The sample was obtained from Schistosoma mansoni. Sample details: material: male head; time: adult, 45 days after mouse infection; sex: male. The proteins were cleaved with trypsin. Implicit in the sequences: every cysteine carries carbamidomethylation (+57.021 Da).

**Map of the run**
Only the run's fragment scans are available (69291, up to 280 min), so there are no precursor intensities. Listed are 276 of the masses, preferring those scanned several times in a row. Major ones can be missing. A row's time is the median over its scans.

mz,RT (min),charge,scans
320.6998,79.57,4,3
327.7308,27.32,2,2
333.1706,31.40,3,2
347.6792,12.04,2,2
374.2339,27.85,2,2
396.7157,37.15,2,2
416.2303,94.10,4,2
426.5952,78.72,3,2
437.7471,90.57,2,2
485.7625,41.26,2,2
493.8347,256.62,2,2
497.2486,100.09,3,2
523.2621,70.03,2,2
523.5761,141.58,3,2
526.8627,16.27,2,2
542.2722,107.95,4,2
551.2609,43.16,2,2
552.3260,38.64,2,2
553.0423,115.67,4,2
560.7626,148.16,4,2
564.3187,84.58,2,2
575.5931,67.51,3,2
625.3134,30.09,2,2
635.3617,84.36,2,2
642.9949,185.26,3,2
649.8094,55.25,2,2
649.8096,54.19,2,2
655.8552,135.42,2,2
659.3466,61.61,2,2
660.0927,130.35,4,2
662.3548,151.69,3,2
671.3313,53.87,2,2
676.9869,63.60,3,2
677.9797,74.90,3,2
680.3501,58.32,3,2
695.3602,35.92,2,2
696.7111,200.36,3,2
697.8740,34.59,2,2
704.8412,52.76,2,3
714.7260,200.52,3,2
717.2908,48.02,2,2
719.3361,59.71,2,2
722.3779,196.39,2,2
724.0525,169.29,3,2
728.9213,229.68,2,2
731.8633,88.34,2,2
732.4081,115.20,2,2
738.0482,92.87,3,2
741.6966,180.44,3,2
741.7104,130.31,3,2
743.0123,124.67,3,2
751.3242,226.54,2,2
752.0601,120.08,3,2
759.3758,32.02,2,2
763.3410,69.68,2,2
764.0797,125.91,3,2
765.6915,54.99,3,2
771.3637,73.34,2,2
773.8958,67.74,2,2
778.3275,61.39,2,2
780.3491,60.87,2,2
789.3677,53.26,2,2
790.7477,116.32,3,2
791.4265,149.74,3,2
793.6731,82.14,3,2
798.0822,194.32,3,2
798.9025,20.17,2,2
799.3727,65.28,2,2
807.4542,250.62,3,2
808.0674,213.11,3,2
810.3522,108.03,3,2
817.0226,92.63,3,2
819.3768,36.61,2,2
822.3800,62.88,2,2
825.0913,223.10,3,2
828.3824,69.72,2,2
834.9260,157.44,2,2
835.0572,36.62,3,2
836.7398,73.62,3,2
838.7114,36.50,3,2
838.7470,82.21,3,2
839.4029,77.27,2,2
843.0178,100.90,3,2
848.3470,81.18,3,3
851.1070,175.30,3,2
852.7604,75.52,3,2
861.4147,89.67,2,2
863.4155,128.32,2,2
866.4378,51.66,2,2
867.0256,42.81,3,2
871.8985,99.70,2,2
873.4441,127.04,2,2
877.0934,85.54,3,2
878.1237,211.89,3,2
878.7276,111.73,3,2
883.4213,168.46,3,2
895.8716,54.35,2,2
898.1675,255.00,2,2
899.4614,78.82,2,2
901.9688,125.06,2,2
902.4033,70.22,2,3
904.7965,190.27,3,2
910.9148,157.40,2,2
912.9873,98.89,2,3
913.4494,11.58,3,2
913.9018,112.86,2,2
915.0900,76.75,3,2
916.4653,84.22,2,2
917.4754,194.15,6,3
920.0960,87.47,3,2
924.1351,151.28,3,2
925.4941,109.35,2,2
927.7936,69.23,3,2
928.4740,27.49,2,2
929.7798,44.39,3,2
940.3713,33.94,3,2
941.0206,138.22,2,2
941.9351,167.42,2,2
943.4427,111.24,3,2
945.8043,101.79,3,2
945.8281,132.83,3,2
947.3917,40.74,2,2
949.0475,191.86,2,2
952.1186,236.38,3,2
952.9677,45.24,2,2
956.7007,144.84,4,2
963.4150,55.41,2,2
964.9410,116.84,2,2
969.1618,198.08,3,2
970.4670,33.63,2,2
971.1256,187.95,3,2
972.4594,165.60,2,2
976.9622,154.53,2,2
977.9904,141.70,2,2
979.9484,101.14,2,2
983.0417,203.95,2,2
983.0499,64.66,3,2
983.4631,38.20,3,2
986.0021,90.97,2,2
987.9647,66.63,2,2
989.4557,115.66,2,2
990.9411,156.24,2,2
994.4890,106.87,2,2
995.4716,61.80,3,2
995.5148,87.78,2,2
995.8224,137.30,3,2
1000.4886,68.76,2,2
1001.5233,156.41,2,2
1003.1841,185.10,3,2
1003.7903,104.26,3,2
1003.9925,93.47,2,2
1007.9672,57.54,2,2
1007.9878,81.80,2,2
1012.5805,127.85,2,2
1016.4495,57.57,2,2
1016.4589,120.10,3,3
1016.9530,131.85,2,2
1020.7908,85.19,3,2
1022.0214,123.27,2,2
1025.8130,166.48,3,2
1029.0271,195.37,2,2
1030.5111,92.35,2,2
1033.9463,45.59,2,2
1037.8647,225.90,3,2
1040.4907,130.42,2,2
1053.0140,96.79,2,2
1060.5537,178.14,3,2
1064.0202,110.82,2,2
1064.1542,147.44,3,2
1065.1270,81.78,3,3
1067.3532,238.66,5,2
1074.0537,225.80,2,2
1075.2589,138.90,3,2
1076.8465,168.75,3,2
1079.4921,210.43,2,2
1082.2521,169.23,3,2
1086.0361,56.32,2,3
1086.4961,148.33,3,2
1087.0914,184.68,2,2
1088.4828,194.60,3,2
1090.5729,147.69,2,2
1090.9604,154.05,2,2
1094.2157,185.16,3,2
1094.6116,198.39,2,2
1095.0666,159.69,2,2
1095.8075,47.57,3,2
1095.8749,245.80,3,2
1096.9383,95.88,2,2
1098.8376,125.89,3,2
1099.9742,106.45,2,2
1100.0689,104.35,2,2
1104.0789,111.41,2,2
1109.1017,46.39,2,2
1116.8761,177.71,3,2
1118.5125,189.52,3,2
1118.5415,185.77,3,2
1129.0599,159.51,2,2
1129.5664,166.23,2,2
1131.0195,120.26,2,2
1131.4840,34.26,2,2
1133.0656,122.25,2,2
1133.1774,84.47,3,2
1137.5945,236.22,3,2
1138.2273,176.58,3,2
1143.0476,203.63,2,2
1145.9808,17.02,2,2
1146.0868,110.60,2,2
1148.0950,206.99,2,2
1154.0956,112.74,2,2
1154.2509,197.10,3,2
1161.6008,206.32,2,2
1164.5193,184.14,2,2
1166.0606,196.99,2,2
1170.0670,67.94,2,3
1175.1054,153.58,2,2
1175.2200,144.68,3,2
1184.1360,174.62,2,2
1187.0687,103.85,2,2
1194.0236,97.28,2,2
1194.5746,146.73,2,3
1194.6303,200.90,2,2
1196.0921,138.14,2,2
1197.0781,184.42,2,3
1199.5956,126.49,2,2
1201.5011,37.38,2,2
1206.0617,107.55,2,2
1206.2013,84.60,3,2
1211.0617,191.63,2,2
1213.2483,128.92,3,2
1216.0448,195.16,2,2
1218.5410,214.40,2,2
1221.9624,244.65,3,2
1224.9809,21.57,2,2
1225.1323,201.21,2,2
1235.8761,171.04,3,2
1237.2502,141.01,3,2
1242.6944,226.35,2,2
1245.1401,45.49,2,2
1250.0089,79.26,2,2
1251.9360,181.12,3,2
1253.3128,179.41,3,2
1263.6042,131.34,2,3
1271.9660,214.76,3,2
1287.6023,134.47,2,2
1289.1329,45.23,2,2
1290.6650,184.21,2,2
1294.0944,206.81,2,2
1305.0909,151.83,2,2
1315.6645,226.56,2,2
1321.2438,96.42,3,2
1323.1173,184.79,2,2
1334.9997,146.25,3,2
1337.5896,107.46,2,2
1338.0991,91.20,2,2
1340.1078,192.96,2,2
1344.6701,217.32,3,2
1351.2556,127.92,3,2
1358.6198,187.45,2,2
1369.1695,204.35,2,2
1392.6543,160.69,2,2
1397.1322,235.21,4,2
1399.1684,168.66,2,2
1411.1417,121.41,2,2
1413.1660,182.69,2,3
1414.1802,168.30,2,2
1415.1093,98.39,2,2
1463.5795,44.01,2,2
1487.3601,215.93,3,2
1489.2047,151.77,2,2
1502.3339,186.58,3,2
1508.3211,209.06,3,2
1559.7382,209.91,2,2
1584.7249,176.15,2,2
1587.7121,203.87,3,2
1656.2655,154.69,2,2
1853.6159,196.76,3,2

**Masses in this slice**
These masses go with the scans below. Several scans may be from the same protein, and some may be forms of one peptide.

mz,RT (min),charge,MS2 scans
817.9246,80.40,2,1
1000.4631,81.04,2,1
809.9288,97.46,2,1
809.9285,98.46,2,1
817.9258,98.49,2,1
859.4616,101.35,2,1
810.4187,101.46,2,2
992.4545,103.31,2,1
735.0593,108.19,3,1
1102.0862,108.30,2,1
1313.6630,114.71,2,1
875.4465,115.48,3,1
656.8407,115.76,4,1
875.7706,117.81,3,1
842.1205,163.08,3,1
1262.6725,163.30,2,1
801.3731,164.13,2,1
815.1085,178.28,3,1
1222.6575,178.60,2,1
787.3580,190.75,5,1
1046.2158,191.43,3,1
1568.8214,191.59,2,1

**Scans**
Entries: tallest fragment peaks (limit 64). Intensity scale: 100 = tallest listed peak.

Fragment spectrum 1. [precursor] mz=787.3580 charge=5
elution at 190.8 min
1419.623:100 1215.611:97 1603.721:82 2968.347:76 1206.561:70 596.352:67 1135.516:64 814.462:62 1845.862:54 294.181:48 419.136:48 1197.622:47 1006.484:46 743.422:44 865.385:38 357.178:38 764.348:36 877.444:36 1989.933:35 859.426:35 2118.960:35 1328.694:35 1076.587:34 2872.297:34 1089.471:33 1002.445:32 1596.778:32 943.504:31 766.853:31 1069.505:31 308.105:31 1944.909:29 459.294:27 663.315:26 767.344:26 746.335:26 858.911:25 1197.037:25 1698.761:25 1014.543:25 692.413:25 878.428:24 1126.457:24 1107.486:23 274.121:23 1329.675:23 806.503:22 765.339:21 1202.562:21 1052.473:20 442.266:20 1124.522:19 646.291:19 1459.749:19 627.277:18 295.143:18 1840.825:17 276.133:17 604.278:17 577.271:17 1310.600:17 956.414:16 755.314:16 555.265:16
Peak labels:
y4: 459.294
y5 +H: 596.352
y6 +F: 743.422
y7 +A: 814.462
y8 +E: 943.504
y9 +A: 1014.543
y11 +SN: 1215.611
y12 +I: 1328.694
y13 +M: 1459.749
y14 +H: 1596.778
y17 +MFD: 1989.933
y18 +E: 2118.960
y25: 2968.347
b3 +VEQ: 357.178
y4-NH3: 442.266
y11-H2O: 1197.622
internal PHDNL: 577.271
Peptide matches: {"VEQFCITSPHDNLSWEMFDHMISNAEAFHQALK": "90%"}

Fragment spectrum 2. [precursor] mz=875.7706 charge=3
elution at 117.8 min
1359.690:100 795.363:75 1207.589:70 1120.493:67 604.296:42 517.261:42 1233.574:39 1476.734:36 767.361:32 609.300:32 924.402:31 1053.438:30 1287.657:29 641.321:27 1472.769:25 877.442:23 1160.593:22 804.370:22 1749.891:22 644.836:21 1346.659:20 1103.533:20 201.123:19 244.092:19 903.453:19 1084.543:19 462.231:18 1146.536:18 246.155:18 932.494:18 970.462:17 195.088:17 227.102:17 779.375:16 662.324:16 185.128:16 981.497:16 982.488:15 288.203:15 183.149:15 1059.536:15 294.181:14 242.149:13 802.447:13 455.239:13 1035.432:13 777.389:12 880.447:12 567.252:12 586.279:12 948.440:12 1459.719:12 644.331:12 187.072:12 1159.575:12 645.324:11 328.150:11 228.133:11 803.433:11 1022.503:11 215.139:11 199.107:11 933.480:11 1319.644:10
Peak labels:
y5: 517.261
y6 +S: 604.296
y7 +Y: 767.361
y8 +I: 880.447
y9 +T: 981.497
y11 +PE: 1207.589
b2 +GH: 195.088
b5 +EDK: 567.252
b7 +IP: 777.389
b12: 1319.644
y2-NH3: 201.123
y6-H2O: 586.279
y12-H2O++: 644.836
y12-NH3++: 645.324
b6-H2O: 662.324
internal PET: 328.150
Peptide matches: {"GHEDKIPISIDNVPETIYSPSN[Deamidated]AK": "70%"}

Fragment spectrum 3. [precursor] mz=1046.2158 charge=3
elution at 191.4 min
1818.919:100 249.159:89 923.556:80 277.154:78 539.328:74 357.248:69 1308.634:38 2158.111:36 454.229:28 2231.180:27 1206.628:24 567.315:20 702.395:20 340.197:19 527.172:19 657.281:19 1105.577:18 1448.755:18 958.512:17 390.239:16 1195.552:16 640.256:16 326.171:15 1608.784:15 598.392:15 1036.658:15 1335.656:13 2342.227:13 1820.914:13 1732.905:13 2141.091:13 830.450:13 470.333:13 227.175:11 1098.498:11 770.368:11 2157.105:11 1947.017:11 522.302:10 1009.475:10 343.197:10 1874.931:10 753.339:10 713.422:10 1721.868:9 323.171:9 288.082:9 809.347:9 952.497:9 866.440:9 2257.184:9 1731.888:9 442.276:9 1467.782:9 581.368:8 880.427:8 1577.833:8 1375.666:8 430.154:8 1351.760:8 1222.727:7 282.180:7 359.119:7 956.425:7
Peak labels:
y3 +PIK: 357.248
y4 +L: 470.333
y5 +Q: 598.392
y6 +D: 713.422
y8 +PI: 923.556
y10 +WL: 1222.727
y11 +E: 1351.760
y19: 2231.180
b2 +YL: 277.154
b3 +I: 390.239
y5-NH3: 581.368
y13-NH3: 1577.833
y20-NH3: 2342.227
a2: 249.159
internal PIA: 282.180
internal PID: 326.171
internal PIDQ: 454.229
internal PIDQL: 567.315
Peptide matches: {"YLIATSEQPIAAFHQDEWLPIDQLPIK": "90%"}

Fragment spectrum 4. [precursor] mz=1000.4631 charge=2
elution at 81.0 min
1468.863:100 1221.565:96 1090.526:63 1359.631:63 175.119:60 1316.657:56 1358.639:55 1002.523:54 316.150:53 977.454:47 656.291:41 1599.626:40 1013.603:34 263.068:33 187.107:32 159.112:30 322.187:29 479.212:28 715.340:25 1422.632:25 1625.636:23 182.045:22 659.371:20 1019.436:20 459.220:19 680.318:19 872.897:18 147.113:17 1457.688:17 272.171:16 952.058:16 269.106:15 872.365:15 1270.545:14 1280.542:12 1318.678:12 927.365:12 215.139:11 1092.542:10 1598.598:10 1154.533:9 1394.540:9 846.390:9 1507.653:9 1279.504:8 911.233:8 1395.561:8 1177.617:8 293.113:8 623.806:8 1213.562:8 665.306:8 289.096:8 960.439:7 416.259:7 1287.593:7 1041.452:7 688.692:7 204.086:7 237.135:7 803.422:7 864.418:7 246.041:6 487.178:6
Peak labels:
y1 +R: 175.119
y9: 1041.452
y10 +L: 1154.533
y12 +HM: 1422.632
b2 +SV: 187.107
b3 +E: 316.150
b4 +Y: 479.212
b6 +VH: 715.340
b7 +M: 846.390
y10-CH4SO: 1090.526
y11-CH4SO: 1221.565
y13-CH4SO: 1457.688
a2: 159.112
Peptide matches: {"SVEYVHMLNATM[Oxidation]CATTR": "90%"}

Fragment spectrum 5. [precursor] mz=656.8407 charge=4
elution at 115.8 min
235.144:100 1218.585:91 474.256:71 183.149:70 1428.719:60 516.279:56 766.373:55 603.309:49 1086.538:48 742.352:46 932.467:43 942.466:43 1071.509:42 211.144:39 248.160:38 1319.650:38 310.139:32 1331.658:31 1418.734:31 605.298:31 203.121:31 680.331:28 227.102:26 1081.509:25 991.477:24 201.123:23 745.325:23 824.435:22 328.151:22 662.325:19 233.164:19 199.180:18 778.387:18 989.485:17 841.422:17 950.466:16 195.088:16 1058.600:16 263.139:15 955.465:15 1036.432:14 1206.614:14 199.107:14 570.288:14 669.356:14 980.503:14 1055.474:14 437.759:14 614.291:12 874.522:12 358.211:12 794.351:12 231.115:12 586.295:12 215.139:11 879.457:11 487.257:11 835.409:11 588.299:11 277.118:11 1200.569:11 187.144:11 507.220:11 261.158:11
Peak labels:
y5: 516.279
y6 +S: 603.309
y7 +Y: 766.373
y8 +I: 879.457
y9 +T: 980.503
y11 +PE: 1206.614
b2 +GH: 195.088
b6: 680.331
b12: 1319.650
b13 +V: 1418.734
y2-NH3: 201.123
b6-H2O: 662.325
internal PET-H2O: 310.139
internal PET: 328.151
Peptide matches: {"GHEDKIPISIDNVPETIYSPSNAK": "90%"}
Another precursor seems to contribute: ILPGPGPFNWSK [z=2] - y6 778.387, y7 835.409, y8 932.467, y9 989.485, y10 1086.538

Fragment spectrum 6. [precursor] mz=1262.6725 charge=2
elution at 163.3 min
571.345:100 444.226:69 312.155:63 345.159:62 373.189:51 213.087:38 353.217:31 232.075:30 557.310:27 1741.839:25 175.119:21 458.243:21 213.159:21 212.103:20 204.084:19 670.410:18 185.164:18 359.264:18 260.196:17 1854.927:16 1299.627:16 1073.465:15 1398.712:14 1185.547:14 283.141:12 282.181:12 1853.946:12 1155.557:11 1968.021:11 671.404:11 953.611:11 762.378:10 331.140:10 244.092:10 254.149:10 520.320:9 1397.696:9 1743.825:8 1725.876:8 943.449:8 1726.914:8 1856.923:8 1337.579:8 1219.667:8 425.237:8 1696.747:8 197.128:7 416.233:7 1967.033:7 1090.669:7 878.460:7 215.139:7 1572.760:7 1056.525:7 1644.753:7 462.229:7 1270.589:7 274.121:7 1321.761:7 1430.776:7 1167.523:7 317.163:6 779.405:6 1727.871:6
Peak labels:
y2 +LK: 260.196
y3 +V: 359.264
y5 +PD: 571.345
y6 +V: 670.410
y9 +GII: 953.611
y10 +H: 1090.669
y17: 1968.021
b2 +VI: 213.159
b3 +C: 373.189
b4 +A: 444.226
b5 +I: 557.310
b15: 1741.839
b16 +I: 1854.927
a2: 185.164
a4: 416.233
internal VPD: 312.155
internal ICA: 345.159
internal IVPD: 425.237
internal ICAI: 458.243
Peptide matches: {"VICAILENYQTEHGIIVPDVLK": "99%"}

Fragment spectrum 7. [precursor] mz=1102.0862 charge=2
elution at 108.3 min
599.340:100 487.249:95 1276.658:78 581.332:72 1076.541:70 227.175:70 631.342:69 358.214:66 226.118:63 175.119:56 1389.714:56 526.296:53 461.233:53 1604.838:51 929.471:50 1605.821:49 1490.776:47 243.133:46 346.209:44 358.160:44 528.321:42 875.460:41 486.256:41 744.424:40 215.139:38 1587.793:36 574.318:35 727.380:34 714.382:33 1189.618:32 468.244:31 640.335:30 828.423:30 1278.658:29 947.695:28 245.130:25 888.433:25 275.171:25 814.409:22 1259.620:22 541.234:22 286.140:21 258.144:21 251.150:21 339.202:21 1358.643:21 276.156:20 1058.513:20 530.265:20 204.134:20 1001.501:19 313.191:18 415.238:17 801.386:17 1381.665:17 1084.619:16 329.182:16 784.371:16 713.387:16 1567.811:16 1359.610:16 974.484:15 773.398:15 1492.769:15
Peak labels:
y2 +EK: 276.156
y4 +HI: 526.296
y5 +N: 640.335
y6 +S: 727.380
y7 +T: 828.423
y8 +T: 929.471
y9 +F: 1076.541
y10 +L: 1189.618
y11 +S: 1276.658
y12 +L: 1389.714
y13 +T: 1490.776
y14 +N: 1604.838
b2 +IE: 243.133
b3 +D: 358.160
b4 +K: 486.256
b5 +L: 599.340
b6 +N: 713.387
y2-H2O: 258.144
y9-H2O: 1058.513
y9-NH3++: 530.265
y11-NH3: 1259.620
y14-NH3: 1587.793
b4-H2O: 468.244
b5-H2O: 581.332
b14-H2O++: 773.398
a2: 215.139
internal HI: 251.150
internal LNT: 329.182
Peptide matches: {"IEDKLNTLSLFTTSNHIEK": "99%"}

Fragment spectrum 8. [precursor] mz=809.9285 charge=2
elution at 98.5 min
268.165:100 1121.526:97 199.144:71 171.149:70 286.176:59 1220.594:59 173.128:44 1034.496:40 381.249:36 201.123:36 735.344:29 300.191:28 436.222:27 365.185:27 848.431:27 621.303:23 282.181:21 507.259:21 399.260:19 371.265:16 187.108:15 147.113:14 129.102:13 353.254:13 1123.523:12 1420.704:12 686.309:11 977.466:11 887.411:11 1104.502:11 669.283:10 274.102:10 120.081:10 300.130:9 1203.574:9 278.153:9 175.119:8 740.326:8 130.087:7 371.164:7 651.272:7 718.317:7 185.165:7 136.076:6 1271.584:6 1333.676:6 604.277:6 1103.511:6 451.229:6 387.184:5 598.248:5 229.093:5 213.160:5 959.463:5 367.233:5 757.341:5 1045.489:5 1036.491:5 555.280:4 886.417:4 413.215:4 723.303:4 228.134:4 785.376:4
Peak labels:
y1 +K: 147.113
y2 +M: 278.153
y3 +S: 365.185
y4 +A: 436.222
y5 +A: 507.259
y6 +N: 621.303
y7 +N: 735.344
y8 +L: 848.431
y9 +E: 977.466
y10 +G: 1034.496
y11 +S: 1121.526
y12 +V: 1220.594
y13 +I: 1333.676
y14 +S: 1420.704
b2 +VV: 199.144
b3 +S: 286.176
b4 +I: 399.260
y1-H2O: 129.102
y1-NH3: 130.087
y6-NH3: 604.277
y7-NH3: 718.317
y9-H2O: 959.463
y11-H2O: 1103.511
y11-NH3: 1104.502
y12-NH3: 1203.574
b3-H2O: 268.165
b4-H2O: 381.249
a2: 171.149
a4: 371.265
internal SI-CO: 173.128
internal IV-CO: 185.165
internal VS: 187.108
internal SI: 201.123
internal IV: 213.160
internal LN: 228.134
internal NN: 229.093
internal SGE: 274.102
internal VSI-H2O: 282.181
internal NNA: 300.130
internal VSI: 300.191
internal NNAA: 371.164
internal LNNA: 413.215
Peptide matches: {"VVSIVSGELNNAASMK": "99%"}

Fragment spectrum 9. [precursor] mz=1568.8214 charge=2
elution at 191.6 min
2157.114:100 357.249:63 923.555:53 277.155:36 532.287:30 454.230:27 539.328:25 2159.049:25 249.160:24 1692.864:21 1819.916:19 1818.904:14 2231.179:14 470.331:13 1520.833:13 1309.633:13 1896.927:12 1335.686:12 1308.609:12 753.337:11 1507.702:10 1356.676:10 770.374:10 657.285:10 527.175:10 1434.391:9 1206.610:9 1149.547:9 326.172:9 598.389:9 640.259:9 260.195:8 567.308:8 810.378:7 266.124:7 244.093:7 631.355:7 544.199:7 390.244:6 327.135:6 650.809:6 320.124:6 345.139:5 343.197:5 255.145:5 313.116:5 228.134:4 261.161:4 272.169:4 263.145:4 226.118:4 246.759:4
The same neutral mass as scan 3, at another charge and at about the same time. Shared peaks include that scan's b2, b3, y3, y4, y5, y8 and y19.
Peak labels:
y2 +IK: 260.195
y3 +P: 357.249
y4 +L: 470.331
y5 +Q: 598.389
y8 +PID: 923.555
y19: 2231.179
b2 +YL: 277.155
b3 +I: 390.244
b6-H2O: 631.355
b17-H2O: 1896.927
a2: 249.160
internal PID: 326.172
internal SEQ: 345.139
internal PIDQ: 454.230
Peptide matches: {"YLIATSEQPIAAFHQDEWLPIDQLPIK": "90%"}

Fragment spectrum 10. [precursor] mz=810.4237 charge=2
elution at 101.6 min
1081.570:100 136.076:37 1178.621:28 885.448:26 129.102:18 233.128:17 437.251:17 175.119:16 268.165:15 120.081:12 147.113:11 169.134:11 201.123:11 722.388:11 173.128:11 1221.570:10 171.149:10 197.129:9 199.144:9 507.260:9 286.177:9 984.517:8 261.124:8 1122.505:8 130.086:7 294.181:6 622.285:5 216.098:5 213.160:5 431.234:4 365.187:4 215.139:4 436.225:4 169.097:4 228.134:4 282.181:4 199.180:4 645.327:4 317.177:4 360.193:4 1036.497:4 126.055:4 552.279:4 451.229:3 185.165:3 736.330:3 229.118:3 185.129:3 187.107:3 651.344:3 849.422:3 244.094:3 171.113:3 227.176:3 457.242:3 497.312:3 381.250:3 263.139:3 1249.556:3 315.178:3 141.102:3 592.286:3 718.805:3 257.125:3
Relative to scan 8, the neutral mass is about 0.99 Da heavier. Recurring here: scan 8's b2, b3, y1, y3, y4 and y5. Moved by the same mass: that scan's y6 to 622.285, y7 to 736.330, y8 to 849.422, y11 to 1122.505, y12 to 1221.570.
Peak labels:
y1 +K: 147.113
y3 +SM: 365.187
y4 +A: 436.225
y5 +A: 507.260
y6 +N[Deamidated]: 622.285
y7 +N: 736.330
y8 +L: 849.422
y11 +SGE: 1122.505
y12 +V: 1221.570
b2 +VV: 199.144
b3 +S: 286.177
y1-H2O: 129.102
y1-NH3: 130.086
y2-NH3: 261.124
b3-H2O: 268.165
b4-H2O: 381.250
a2: 171.149
Peptide matches: {"VVSIVSGELNN[Deamidated]AASMK": "95%"}

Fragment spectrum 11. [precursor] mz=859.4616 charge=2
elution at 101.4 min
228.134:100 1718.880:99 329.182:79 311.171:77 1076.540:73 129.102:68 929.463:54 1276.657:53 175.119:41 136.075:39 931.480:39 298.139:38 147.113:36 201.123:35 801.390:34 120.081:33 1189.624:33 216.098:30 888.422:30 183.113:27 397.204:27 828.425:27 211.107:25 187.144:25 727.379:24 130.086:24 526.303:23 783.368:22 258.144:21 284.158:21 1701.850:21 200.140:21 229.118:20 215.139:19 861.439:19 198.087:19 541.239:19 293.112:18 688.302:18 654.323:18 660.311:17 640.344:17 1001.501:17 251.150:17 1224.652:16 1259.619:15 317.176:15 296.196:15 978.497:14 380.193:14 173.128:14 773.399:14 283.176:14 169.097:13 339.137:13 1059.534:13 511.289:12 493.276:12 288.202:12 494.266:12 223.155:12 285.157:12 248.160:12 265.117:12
Against scan 7, the neutral mass is about 485.25 Da lighter. The peaks in common include that scan's y4, y5, y6, y7, y8, y9, y10 and y11. Moved by the same mass: scan 7's b6 to 228.134 (b2 here).
Peak labels:
y1 +K: 147.113
y4 +HIE: 526.303
y5 +N: 640.344
y6 +S: 727.379
y7 +T: 828.425
y8 +T: 929.463
y9 +F: 1076.540
y10 +L: 1189.624
y11 +S: 1276.657
b2 +LN: 228.134
b3 +T: 329.182
y1-H2O: 129.102
y1-NH3: 130.086
y2-H2O: 258.144
y11-NH3: 1259.619
b2-NH3: 211.107
b3-H2O: 311.171
b5-H2O: 511.289
a2: 200.140
internal LS-CO: 173.128
internal LS-H2O: 183.113
internal TL-CO: 187.144
internal NT-H2O: 198.087
internal LS: 201.123
internal TL: 215.139
internal NT: 216.098
internal HI-CO: 223.155
internal HI: 251.150
internal HIE: 380.193
immonium F: 120.081
Peptide matches: {"LNTLSLFTTSNHIEK": "99%"}

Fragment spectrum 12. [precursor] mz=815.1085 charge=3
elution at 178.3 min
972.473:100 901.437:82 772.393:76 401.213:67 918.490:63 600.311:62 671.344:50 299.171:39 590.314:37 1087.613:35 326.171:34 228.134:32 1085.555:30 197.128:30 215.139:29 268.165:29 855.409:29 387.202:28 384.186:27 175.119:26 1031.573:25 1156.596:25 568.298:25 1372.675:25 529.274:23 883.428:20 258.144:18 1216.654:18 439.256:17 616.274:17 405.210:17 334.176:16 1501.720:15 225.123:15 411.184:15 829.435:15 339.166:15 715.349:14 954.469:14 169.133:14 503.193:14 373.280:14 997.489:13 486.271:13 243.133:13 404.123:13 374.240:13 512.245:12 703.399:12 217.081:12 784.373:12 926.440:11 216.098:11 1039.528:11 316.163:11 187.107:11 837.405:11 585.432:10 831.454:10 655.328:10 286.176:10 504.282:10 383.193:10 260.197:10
Peak labels:
y3 +VQK: 374.240
y5 +SE: 590.314
y6 +I: 703.399
y7 +Q: 831.454
y8 +S: 918.490
y9 +I: 1031.573
y11 +NA: 1216.654
b2 +IN: 228.134
b3 +A: 299.171
y2-NH3: 258.144
y11-NH3++: 600.311
b11-H2O: 997.489
Peptide matches: {"INALTGATESGLVNAISQISEVQK": "90%"}
Another precursor seems to contribute: VSVFAPVELESEALAETAAQPER [z=3] - y1 175.119, b2 187.107, b3 286.176, y3 401.213, b5 504.282, y4 529.274, y6 671.344, y7 772.393, y8 901.437, y9 972.473, y10 1085.555, y11 1156.596, y13 1372.675, y14 1501.720

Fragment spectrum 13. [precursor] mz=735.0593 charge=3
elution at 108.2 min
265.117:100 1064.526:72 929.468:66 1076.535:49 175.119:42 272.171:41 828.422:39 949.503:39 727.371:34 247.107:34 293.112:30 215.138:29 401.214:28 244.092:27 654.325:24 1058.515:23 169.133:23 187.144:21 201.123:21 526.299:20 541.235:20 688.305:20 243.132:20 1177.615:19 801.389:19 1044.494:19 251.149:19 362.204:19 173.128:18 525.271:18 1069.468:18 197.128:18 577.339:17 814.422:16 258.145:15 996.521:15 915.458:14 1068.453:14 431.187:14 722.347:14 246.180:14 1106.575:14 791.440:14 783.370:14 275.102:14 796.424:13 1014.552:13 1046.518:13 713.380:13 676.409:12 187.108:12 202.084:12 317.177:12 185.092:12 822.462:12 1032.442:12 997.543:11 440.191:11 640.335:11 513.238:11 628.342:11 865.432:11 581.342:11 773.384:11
The same neutral mass as scan 7, at another charge and at about the same time. The peaks in common include that scan's b2, b6, y4, y5, y6, y7, y8 and y9.
Peak labels:
y4: 526.299
y5 +N: 640.335
y6 +S: 727.371
y7 +T: 828.422
y8 +T: 929.468
y9 +F: 1076.535
b2 +IE: 243.132
b6: 713.380
b7 +T: 814.422
b9 +LS: 1014.552
y2-H2O: 258.145
y9-H2O: 1058.515
b7-H2O: 796.424
b9-H2O: 996.521
a2: 215.138
internal LFT: 362.204
internal TSNH: 440.191
Peptide matches: {"IEDKLNTLSLFTTSNHIEK": "99%"}

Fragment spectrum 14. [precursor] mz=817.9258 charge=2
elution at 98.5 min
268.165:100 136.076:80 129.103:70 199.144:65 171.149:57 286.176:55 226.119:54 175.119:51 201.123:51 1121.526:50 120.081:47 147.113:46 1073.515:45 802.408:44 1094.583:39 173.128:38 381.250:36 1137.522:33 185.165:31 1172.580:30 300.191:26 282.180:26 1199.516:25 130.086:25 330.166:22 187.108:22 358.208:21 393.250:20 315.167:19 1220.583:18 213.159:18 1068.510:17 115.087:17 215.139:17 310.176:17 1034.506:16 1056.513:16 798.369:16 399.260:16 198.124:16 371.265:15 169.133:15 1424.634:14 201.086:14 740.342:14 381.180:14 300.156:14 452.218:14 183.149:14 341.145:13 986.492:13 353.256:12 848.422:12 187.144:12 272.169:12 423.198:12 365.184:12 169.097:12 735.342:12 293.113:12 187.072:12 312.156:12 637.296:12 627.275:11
Compared with scan 8, the neutral mass is about 15.99 Da heavier. Shared peaks include scan 8's b2, b3, b4 and y1. Shifted by that mass: that scan's y3 to 381.180, y4 to 452.218, y6 to 637.296, y11 to 1137.522.
Peak labels:
y1 +K: 147.113
y3 +SM[Oxidation]: 381.180
y4 +A: 452.218
y6 +NA: 637.296
y11: 1137.522
b2 +VV: 199.144
b3 +S: 286.176
b4 +I: 399.260
y1-H2O: 129.103
y1-NH3: 130.086
y10-CH4SO: 986.492
b3-H2O: 268.165
b4-H2O: 381.250
b11-H2O: 1094.583
a2: 171.149
a4: 371.265
internal VSI-H2O: 282.180
internal GEL: 300.156
internal VSI: 300.191
Peptide matches: {"VVSIVSGELNNAASM[Oxidation]K": "99%"}

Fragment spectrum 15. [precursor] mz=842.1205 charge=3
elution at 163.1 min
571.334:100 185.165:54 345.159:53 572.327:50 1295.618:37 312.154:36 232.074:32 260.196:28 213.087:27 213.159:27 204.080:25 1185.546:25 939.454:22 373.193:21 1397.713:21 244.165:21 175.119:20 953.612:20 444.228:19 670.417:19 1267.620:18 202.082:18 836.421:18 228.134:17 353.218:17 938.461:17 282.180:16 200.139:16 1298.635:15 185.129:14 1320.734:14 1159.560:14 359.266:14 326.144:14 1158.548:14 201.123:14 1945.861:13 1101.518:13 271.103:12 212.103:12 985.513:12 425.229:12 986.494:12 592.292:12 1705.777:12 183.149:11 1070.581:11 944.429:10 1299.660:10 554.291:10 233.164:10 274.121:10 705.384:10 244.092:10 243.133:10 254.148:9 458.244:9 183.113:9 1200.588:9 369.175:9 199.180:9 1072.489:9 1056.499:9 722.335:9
Same neutral mass as scan 6, at another charge and at about the same time. Recurring here: that scan's b2, b3, b4, y2, y3, y5, y6 and y9.
Peak labels:
y2 +LK: 260.196
y3 +V: 359.266
y5 +PD: 571.334
y6 +V: 670.417
y9 +GII: 953.612
y12 +TEH: 1320.734
b2 +VI: 213.159
b3 +C: 373.193
b4 +A: 444.228
a2: 185.165
internal VPD: 312.154
internal ICA: 345.159
internal ICAI: 458.244
Peptide matches: {"VICAILENYQTEHGIIVPDVLK": "90%"}

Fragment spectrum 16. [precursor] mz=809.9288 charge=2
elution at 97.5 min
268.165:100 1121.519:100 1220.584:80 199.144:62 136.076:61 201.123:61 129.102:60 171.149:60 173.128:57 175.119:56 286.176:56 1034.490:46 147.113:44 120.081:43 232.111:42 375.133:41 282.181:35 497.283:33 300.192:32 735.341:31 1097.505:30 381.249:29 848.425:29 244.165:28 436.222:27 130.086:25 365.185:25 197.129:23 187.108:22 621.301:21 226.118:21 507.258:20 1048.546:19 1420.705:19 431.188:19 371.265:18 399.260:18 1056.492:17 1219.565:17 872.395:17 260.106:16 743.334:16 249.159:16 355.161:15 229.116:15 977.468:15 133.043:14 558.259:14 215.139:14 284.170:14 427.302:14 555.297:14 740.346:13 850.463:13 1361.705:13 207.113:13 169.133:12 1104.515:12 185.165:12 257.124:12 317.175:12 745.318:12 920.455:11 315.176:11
Same precursor as scan 8. The peaks in common include that scan's y6, y7, y8, y9, y10, y11, y12 and y14.
Peak labels:
y1 +K: 147.113
y3 +SM: 365.185
y4 +A: 436.222
y5 +A: 507.258
y6 +N: 621.301
y7 +N: 735.341
y8 +L: 848.425
y9 +E: 977.468
y10 +G: 1034.490
y11 +S: 1121.519
y12 +V: 1220.584
y14 +SI: 1420.705
b2 +VV: 199.144
b3 +S: 286.176
b4 +I: 399.260
y1-H2O: 129.102
y1-NH3: 130.086
b3-H2O: 268.165
b4-H2O: 381.249
a2: 171.149
a4: 371.265
internal SI-CO: 173.128
internal VS: 187.108
internal SI: 201.123
internal NAA: 257.124
internal VSI-H2O: 282.181
internal VSI: 300.192
Peptide matches: {"VVSIVSGELNNAASMK": "99%"}

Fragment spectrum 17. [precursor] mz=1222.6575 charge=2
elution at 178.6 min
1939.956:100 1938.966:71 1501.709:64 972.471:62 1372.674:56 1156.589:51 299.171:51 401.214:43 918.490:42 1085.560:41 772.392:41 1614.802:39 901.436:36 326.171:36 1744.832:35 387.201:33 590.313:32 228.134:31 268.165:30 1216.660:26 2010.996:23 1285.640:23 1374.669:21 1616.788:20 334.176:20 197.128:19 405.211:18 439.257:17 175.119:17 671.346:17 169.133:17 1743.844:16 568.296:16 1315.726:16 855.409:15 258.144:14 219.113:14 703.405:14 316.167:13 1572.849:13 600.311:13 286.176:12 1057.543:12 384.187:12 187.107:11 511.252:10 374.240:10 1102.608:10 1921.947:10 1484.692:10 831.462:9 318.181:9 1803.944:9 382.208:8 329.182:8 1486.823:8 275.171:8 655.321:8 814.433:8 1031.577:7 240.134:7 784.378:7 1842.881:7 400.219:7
Peak labels:
y2 +QK: 275.171
y3 +V: 374.240
y5 +SE: 590.313
y6 +I: 703.405
y7 +Q: 831.462
y8 +S: 918.490
y9 +I: 1031.577
y10 +A: 1102.608
y11 +N: 1216.660
y12 +V: 1315.726
y15 +SGL: 1572.849
b2 +IN: 228.134
b3 +A: 299.171
y2-NH3: 258.144
y7-NH3: 814.433
internal ALT-H2O: 268.165
internal ALT: 286.176
internal ISQ: 329.182
internal NALT: 400.219
Peptide matches: {"INALTGATESGLVNAISQISEVQK at M+1": "98%"}

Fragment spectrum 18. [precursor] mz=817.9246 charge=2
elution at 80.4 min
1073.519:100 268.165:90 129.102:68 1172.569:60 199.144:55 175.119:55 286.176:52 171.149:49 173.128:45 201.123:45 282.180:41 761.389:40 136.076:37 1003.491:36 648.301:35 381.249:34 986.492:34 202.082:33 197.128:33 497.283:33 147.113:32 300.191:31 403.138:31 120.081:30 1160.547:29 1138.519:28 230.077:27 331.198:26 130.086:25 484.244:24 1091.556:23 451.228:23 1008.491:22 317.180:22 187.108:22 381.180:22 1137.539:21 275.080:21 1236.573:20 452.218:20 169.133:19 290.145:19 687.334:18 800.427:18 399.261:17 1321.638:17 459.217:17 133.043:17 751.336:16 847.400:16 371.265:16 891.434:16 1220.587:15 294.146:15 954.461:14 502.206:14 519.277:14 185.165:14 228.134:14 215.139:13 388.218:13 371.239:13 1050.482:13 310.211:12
Same precursor as scan 14, but 18 min earlier. Shared peaks include that scan's b2, b3, b4, y1, y3, y4 and y11.
Peak labels:
y1 +K: 147.113
y2 +M[Oxidation]: 294.146
y3 +S: 381.180
y4 +A: 452.218
y7 +NNA: 751.336
y10 +GEL: 1050.482
y11 +S: 1137.539
y12 +V: 1236.573
b2 +VV: 199.144
b3 +S: 286.176
b4 +I: 399.261
y1-H2O: 129.102
y1-NH3: 130.086
y3-CH4SO: 317.180
y4-CH4SO: 388.218
y8-CH4SO: 800.427
y8-NH3: 847.400
y10-CH4SO: 986.492
y11-CH4SO: 1073.519
b3-H2O: 268.165
b4-H2O: 381.249
a2: 171.149
a4: 371.265
internal VSI-H2O: 282.180
internal VSI: 300.191
Peptide matches: {"VVSIVSGELNNAASM[Oxidation]K": "99%"}

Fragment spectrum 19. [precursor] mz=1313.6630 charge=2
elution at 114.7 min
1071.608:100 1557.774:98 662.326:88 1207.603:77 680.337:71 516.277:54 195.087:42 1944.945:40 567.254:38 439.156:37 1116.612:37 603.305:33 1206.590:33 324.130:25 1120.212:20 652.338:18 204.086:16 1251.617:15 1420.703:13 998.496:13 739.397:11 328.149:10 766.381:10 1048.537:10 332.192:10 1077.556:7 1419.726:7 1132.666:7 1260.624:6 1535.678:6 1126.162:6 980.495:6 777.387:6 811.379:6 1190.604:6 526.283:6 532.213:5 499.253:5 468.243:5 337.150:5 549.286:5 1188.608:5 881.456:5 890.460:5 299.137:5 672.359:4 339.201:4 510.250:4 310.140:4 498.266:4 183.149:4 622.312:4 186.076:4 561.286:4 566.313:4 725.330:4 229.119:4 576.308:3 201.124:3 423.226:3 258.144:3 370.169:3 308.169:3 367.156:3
Peak labels:
y3 +NAK: 332.192
y5 +PS: 516.277
y6 +S: 603.305
y7 +Y: 766.381
y9 +TI: 980.495
y11 +PE: 1206.590
y13 +N[Deamidated]V: 1420.703
b2 +GH: 195.087
b3 +E: 324.130
b4 +D: 439.156
b5 +K: 567.254
b6 +I: 680.337
b7 +P: 777.387
b8 +I: 890.460
b13: 1419.726
y2-NH3: 201.124
y5-H2O: 498.266
y5-NH3: 499.253
y22-NH3++: 1207.603
b6-H2O: 662.326
b11-NH3: 1188.608
a6: 652.338
internal ID: 229.119
internal PSN: 299.137
internal PET-H2O: 310.140
internal PET: 328.149
internal PSNA: 370.169
internal PISID: 526.283
Peptide matches: {"GHEDKIPISIDN[Deamidated]VPETIYSPSNAK at M+1": "80%", "GHEDKIPISIDNVPETIYSPSNAK at M+2": "10%"}
The extra dalton could be deamidation or an isotope peak.

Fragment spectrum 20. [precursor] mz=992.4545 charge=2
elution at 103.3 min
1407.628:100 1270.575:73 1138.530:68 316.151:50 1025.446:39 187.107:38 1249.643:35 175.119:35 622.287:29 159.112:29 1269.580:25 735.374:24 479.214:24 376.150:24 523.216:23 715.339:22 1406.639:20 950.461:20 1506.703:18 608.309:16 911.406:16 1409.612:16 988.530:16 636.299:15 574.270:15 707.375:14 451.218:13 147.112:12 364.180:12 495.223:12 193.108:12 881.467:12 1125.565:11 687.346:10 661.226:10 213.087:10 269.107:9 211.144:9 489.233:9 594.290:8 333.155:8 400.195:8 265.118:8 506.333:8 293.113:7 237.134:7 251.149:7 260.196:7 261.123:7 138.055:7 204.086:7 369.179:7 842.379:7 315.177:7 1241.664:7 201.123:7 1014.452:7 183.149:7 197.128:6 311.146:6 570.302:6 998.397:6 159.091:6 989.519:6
Compared with scan 4, this peptide measures about 16.02 Da lighter. The peaks in common include scan 4's b2, b3, b4, b6 and y1. Moved by the same mass: that scan's y9 to 1025.446, y10 to 1138.530, y12 to 1406.639.
Peak labels:
y1 +R: 175.119
y8: 911.406
y9 +N: 1025.446
y10 +L: 1138.530
y11 +M: 1269.580
y12 +H: 1406.639
b2 +SV: 187.107
b3 +E: 316.151
b4 +Y: 479.214
b6 +VH: 715.339
a2: 159.112
a4: 451.218
a6: 687.346
internal YVH: 400.195
Peptide matches: {"SVEYVHMLNATMCATTR": "99%"}

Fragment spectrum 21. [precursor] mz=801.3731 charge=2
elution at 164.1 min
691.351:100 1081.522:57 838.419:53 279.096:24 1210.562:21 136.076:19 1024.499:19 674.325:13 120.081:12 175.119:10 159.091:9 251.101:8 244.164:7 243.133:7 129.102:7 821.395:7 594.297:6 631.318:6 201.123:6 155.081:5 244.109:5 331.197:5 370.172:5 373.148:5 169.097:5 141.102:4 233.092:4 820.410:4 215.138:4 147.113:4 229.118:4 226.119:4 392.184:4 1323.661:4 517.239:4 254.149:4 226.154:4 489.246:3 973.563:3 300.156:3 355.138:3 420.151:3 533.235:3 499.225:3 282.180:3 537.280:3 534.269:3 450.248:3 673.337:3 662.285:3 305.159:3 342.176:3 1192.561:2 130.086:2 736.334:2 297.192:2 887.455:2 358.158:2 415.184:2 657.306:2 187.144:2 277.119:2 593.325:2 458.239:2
Peak labels:
y1 +R: 175.119
y4 +GAF: 450.248
y5 +S: 537.280
y6 +G: 594.297
y7 +P: 691.351
y8 +F: 838.419
y9 +W: 1024.499
y10 +G: 1081.522
y11 +E: 1210.562
y12 +L: 1323.661
b2 +YD: 279.096
b3 +L: 392.184
y2-NH3: 305.159
y7-H2O: 673.337
y7-NH3: 674.325
y8-H2O: 820.410
y8-NH3: 821.395
y11-H2O: 1192.561
a2: 251.101
internal PG: 155.081
internal DL-CO: 201.123
internal LE-CO: 215.138
internal DL: 229.118
internal LE: 243.133
internal GW: 244.109
internal LEG: 300.156
internal EGW-H2O: 355.138
internal DLE: 358.158
internal PGSGA: 370.172
internal EGW: 373.148
internal DLEG: 415.184
internal PGSGAF: 517.239
immonium F: 120.081
immonium Y: 136.076
immonium W: 159.091
Peptide matches: {"YDLEGWFPGSGAFR": "99%"}

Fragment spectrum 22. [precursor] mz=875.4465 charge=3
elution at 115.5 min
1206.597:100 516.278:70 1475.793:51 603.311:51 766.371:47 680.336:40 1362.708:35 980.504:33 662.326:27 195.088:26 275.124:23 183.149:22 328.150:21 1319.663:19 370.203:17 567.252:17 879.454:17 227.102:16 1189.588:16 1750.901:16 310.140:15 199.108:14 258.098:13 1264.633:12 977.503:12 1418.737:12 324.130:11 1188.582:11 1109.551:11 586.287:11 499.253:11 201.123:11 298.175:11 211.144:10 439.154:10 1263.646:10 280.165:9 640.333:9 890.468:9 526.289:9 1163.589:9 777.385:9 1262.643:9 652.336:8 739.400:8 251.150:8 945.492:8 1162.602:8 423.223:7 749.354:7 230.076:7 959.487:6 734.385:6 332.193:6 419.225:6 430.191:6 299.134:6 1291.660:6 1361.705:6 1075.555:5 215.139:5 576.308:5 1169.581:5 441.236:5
Same neutral mass as scan 5, at another charge and at about the same time. The peaks in common include that scan's b12, b13, y5, y6, y7, y8, y9 and y11.
Peak labels:
y3 +NAK: 332.193
y4 +S: 419.225
y5 +P: 516.278
y6 +S: 603.311
y7 +Y: 766.371
y8 +I: 879.454
y9 +T: 980.504
y10 +E: 1109.551
y11 +P: 1206.597
b2 +GH: 195.088
b3 +E: 324.130
b4 +D: 439.154
b5 +K: 567.252
b6 +I: 680.336
b7 +P: 777.385
b8 +I: 890.468
b9 +S: 977.503
b12 +IDN: 1319.663
b13 +V: 1418.737
y2-NH3: 201.123
y5-NH3: 499.253
y6-NH3: 586.287
y7-NH3: 749.354
y11-NH3: 1189.588
b5-H2O++: 275.124
b6-H2O: 662.326
b9-H2O: 959.487
b11-NH3: 1188.582
a6: 652.336
a12: 1291.660
internal IP-CO: 183.149
internal PE-CO: 199.108
internal IP: 211.144
internal TI: 215.139
internal PE: 227.102
internal DN: 230.076
internal PIS-H2O: 280.165
internal PIS: 298.175
internal PSN: 299.134
internal PET-H2O: 310.140
internal PET: 328.150
internal SIDN: 430.191
internal PETI: 441.236
internal PISID: 526.289
internal PISIDN: 640.333
Peptide matches: {"GHEDKIPISIDNVPETIYSPSNAK": "99%"}

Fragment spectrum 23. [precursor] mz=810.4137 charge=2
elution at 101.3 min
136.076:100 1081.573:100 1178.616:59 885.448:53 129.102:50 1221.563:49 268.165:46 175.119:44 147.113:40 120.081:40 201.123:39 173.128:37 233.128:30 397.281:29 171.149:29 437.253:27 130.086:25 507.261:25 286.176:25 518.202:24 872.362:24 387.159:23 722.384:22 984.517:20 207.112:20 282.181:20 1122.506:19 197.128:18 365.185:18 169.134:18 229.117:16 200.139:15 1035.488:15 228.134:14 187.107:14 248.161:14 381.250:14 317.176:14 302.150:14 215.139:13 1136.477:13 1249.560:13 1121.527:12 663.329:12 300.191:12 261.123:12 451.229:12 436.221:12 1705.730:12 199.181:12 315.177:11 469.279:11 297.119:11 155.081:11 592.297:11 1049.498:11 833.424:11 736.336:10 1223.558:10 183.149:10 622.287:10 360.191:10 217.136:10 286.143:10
The same precursor as scan 10 and at about the same time. Shared peaks include scan 10's y1, y3, y4, y5, y6, y7, y11 and y12.
Peak labels:
y1 +K: 147.113
y3 +SM: 365.185
y4 +A: 436.221
y5 +A: 507.261
y6 +N[Deamidated]: 622.287
y7 +N: 736.336
y10 +GEL: 1035.488
y11 +S: 1122.506
y12 +V: 1221.563
b3 +VVS: 286.176
y1-H2O: 129.102
y1-NH3: 130.086
y2-NH3: 261.123
b3-H2O: 268.165
b4-H2O: 381.250
a2: 171.149
internal VSI-H2O: 282.181
internal VSI: 300.191
Peptide matches: {"VVSIVSGELNN[Deamidated]AASMK": "95%"}

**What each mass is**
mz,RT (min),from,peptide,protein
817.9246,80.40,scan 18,VVSIVSGELNNAASM[Oxidation]K,serine--tRNA ligase (G4VIZ9)
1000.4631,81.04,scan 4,SVEYVHMLNATM[Oxidation]CATTR,serine--tRNA ligase (G4VIZ9)
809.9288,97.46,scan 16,VVSIVSGELNNAASMK,serine--tRNA ligase (G4VIZ9)
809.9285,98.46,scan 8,VVSIVSGELNNAASMK,serine--tRNA ligase (G4VIZ9)
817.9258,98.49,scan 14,VVSIVSGELNNAASM[Oxidation]K,serine--tRNA ligase (G4VIZ9)
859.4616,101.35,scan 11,LNTLSLFTTSNHIEK,serine--tRNA ligase (G4VIZ9)
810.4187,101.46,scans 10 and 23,VVSIVSGELNN[Deamidated]AASMK,serine--tRNA ligase (G4VIZ9)
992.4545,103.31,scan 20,SVEYVHMLNATMCATTR,serine--tRNA ligase (G4VIZ9)
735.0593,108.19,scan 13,IEDKLNTLSLFTTSNHIEK,serine--tRNA ligase (G4VIZ9)
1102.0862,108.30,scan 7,IEDKLNTLSLFTTSNHIEK,serine--tRNA ligase (G4VIZ9)
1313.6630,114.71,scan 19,GHEDKIPISIDN[Deamidated]VPETIYSPSNAK at M+1 (uncertain),serine--tRNA ligase (G4VIZ9)
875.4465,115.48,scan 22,GHEDKIPISIDNVPETIYSPSNAK,serine--tRNA ligase (G4VIZ9)
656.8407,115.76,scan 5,GHEDKIPISIDNVPETIYSPSNAK,serine--tRNA ligase (G4VIZ9)
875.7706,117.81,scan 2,GHEDKIPISIDNVPETIYSPSN[Deamidated]AK (uncertain),"serine--tRNA ligase (G4VIZ9), if the peptide is right"
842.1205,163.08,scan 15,VICAILENYQTEHGIIVPDVLK,serine--tRNA ligase (G4VIZ9)
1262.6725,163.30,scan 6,VICAILENYQTEHGIIVPDVLK,serine--tRNA ligase (G4VIZ9)
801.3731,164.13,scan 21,YDLEGWFPGSGAFR,serine--tRNA ligase (G4VIZ9)
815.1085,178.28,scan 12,INALTGATESGLVNAISQISEVQK,serine--tRNA ligase (G4VIZ9)
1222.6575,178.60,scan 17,INALTGATESGLVNAISQISEVQK at M+1,serine--tRNA ligase (G4VIZ9)
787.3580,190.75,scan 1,VEQFCITSPHDNLSWEMFDHMISNAEAFHQALK,serine--tRNA ligase (G4VIZ9)
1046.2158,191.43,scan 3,YLIATSEQPIAAFHQDEWLPIDQLPIK,serine--tRNA ligase (G4VIZ9)
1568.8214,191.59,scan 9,YLIATSEQPIAAFHQDEWLPIDQLPIK,serine--tRNA ligase (G4VIZ9)

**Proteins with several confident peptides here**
- Scans 1, 3, 4, 5, 6, 7, 8, 9, 10, 11, 12, 13, 14, 15, 16, 17, 18, 19, 20, 21, 22 and 23: 10 peptides of serine--tRNA ligase (G4VIZ9). These scans cover residues 276-302, 333-365, 370-399, 428-466, 481-504, 518-541 and 543-561 of its 619 residues. Scan 2 may belong here too.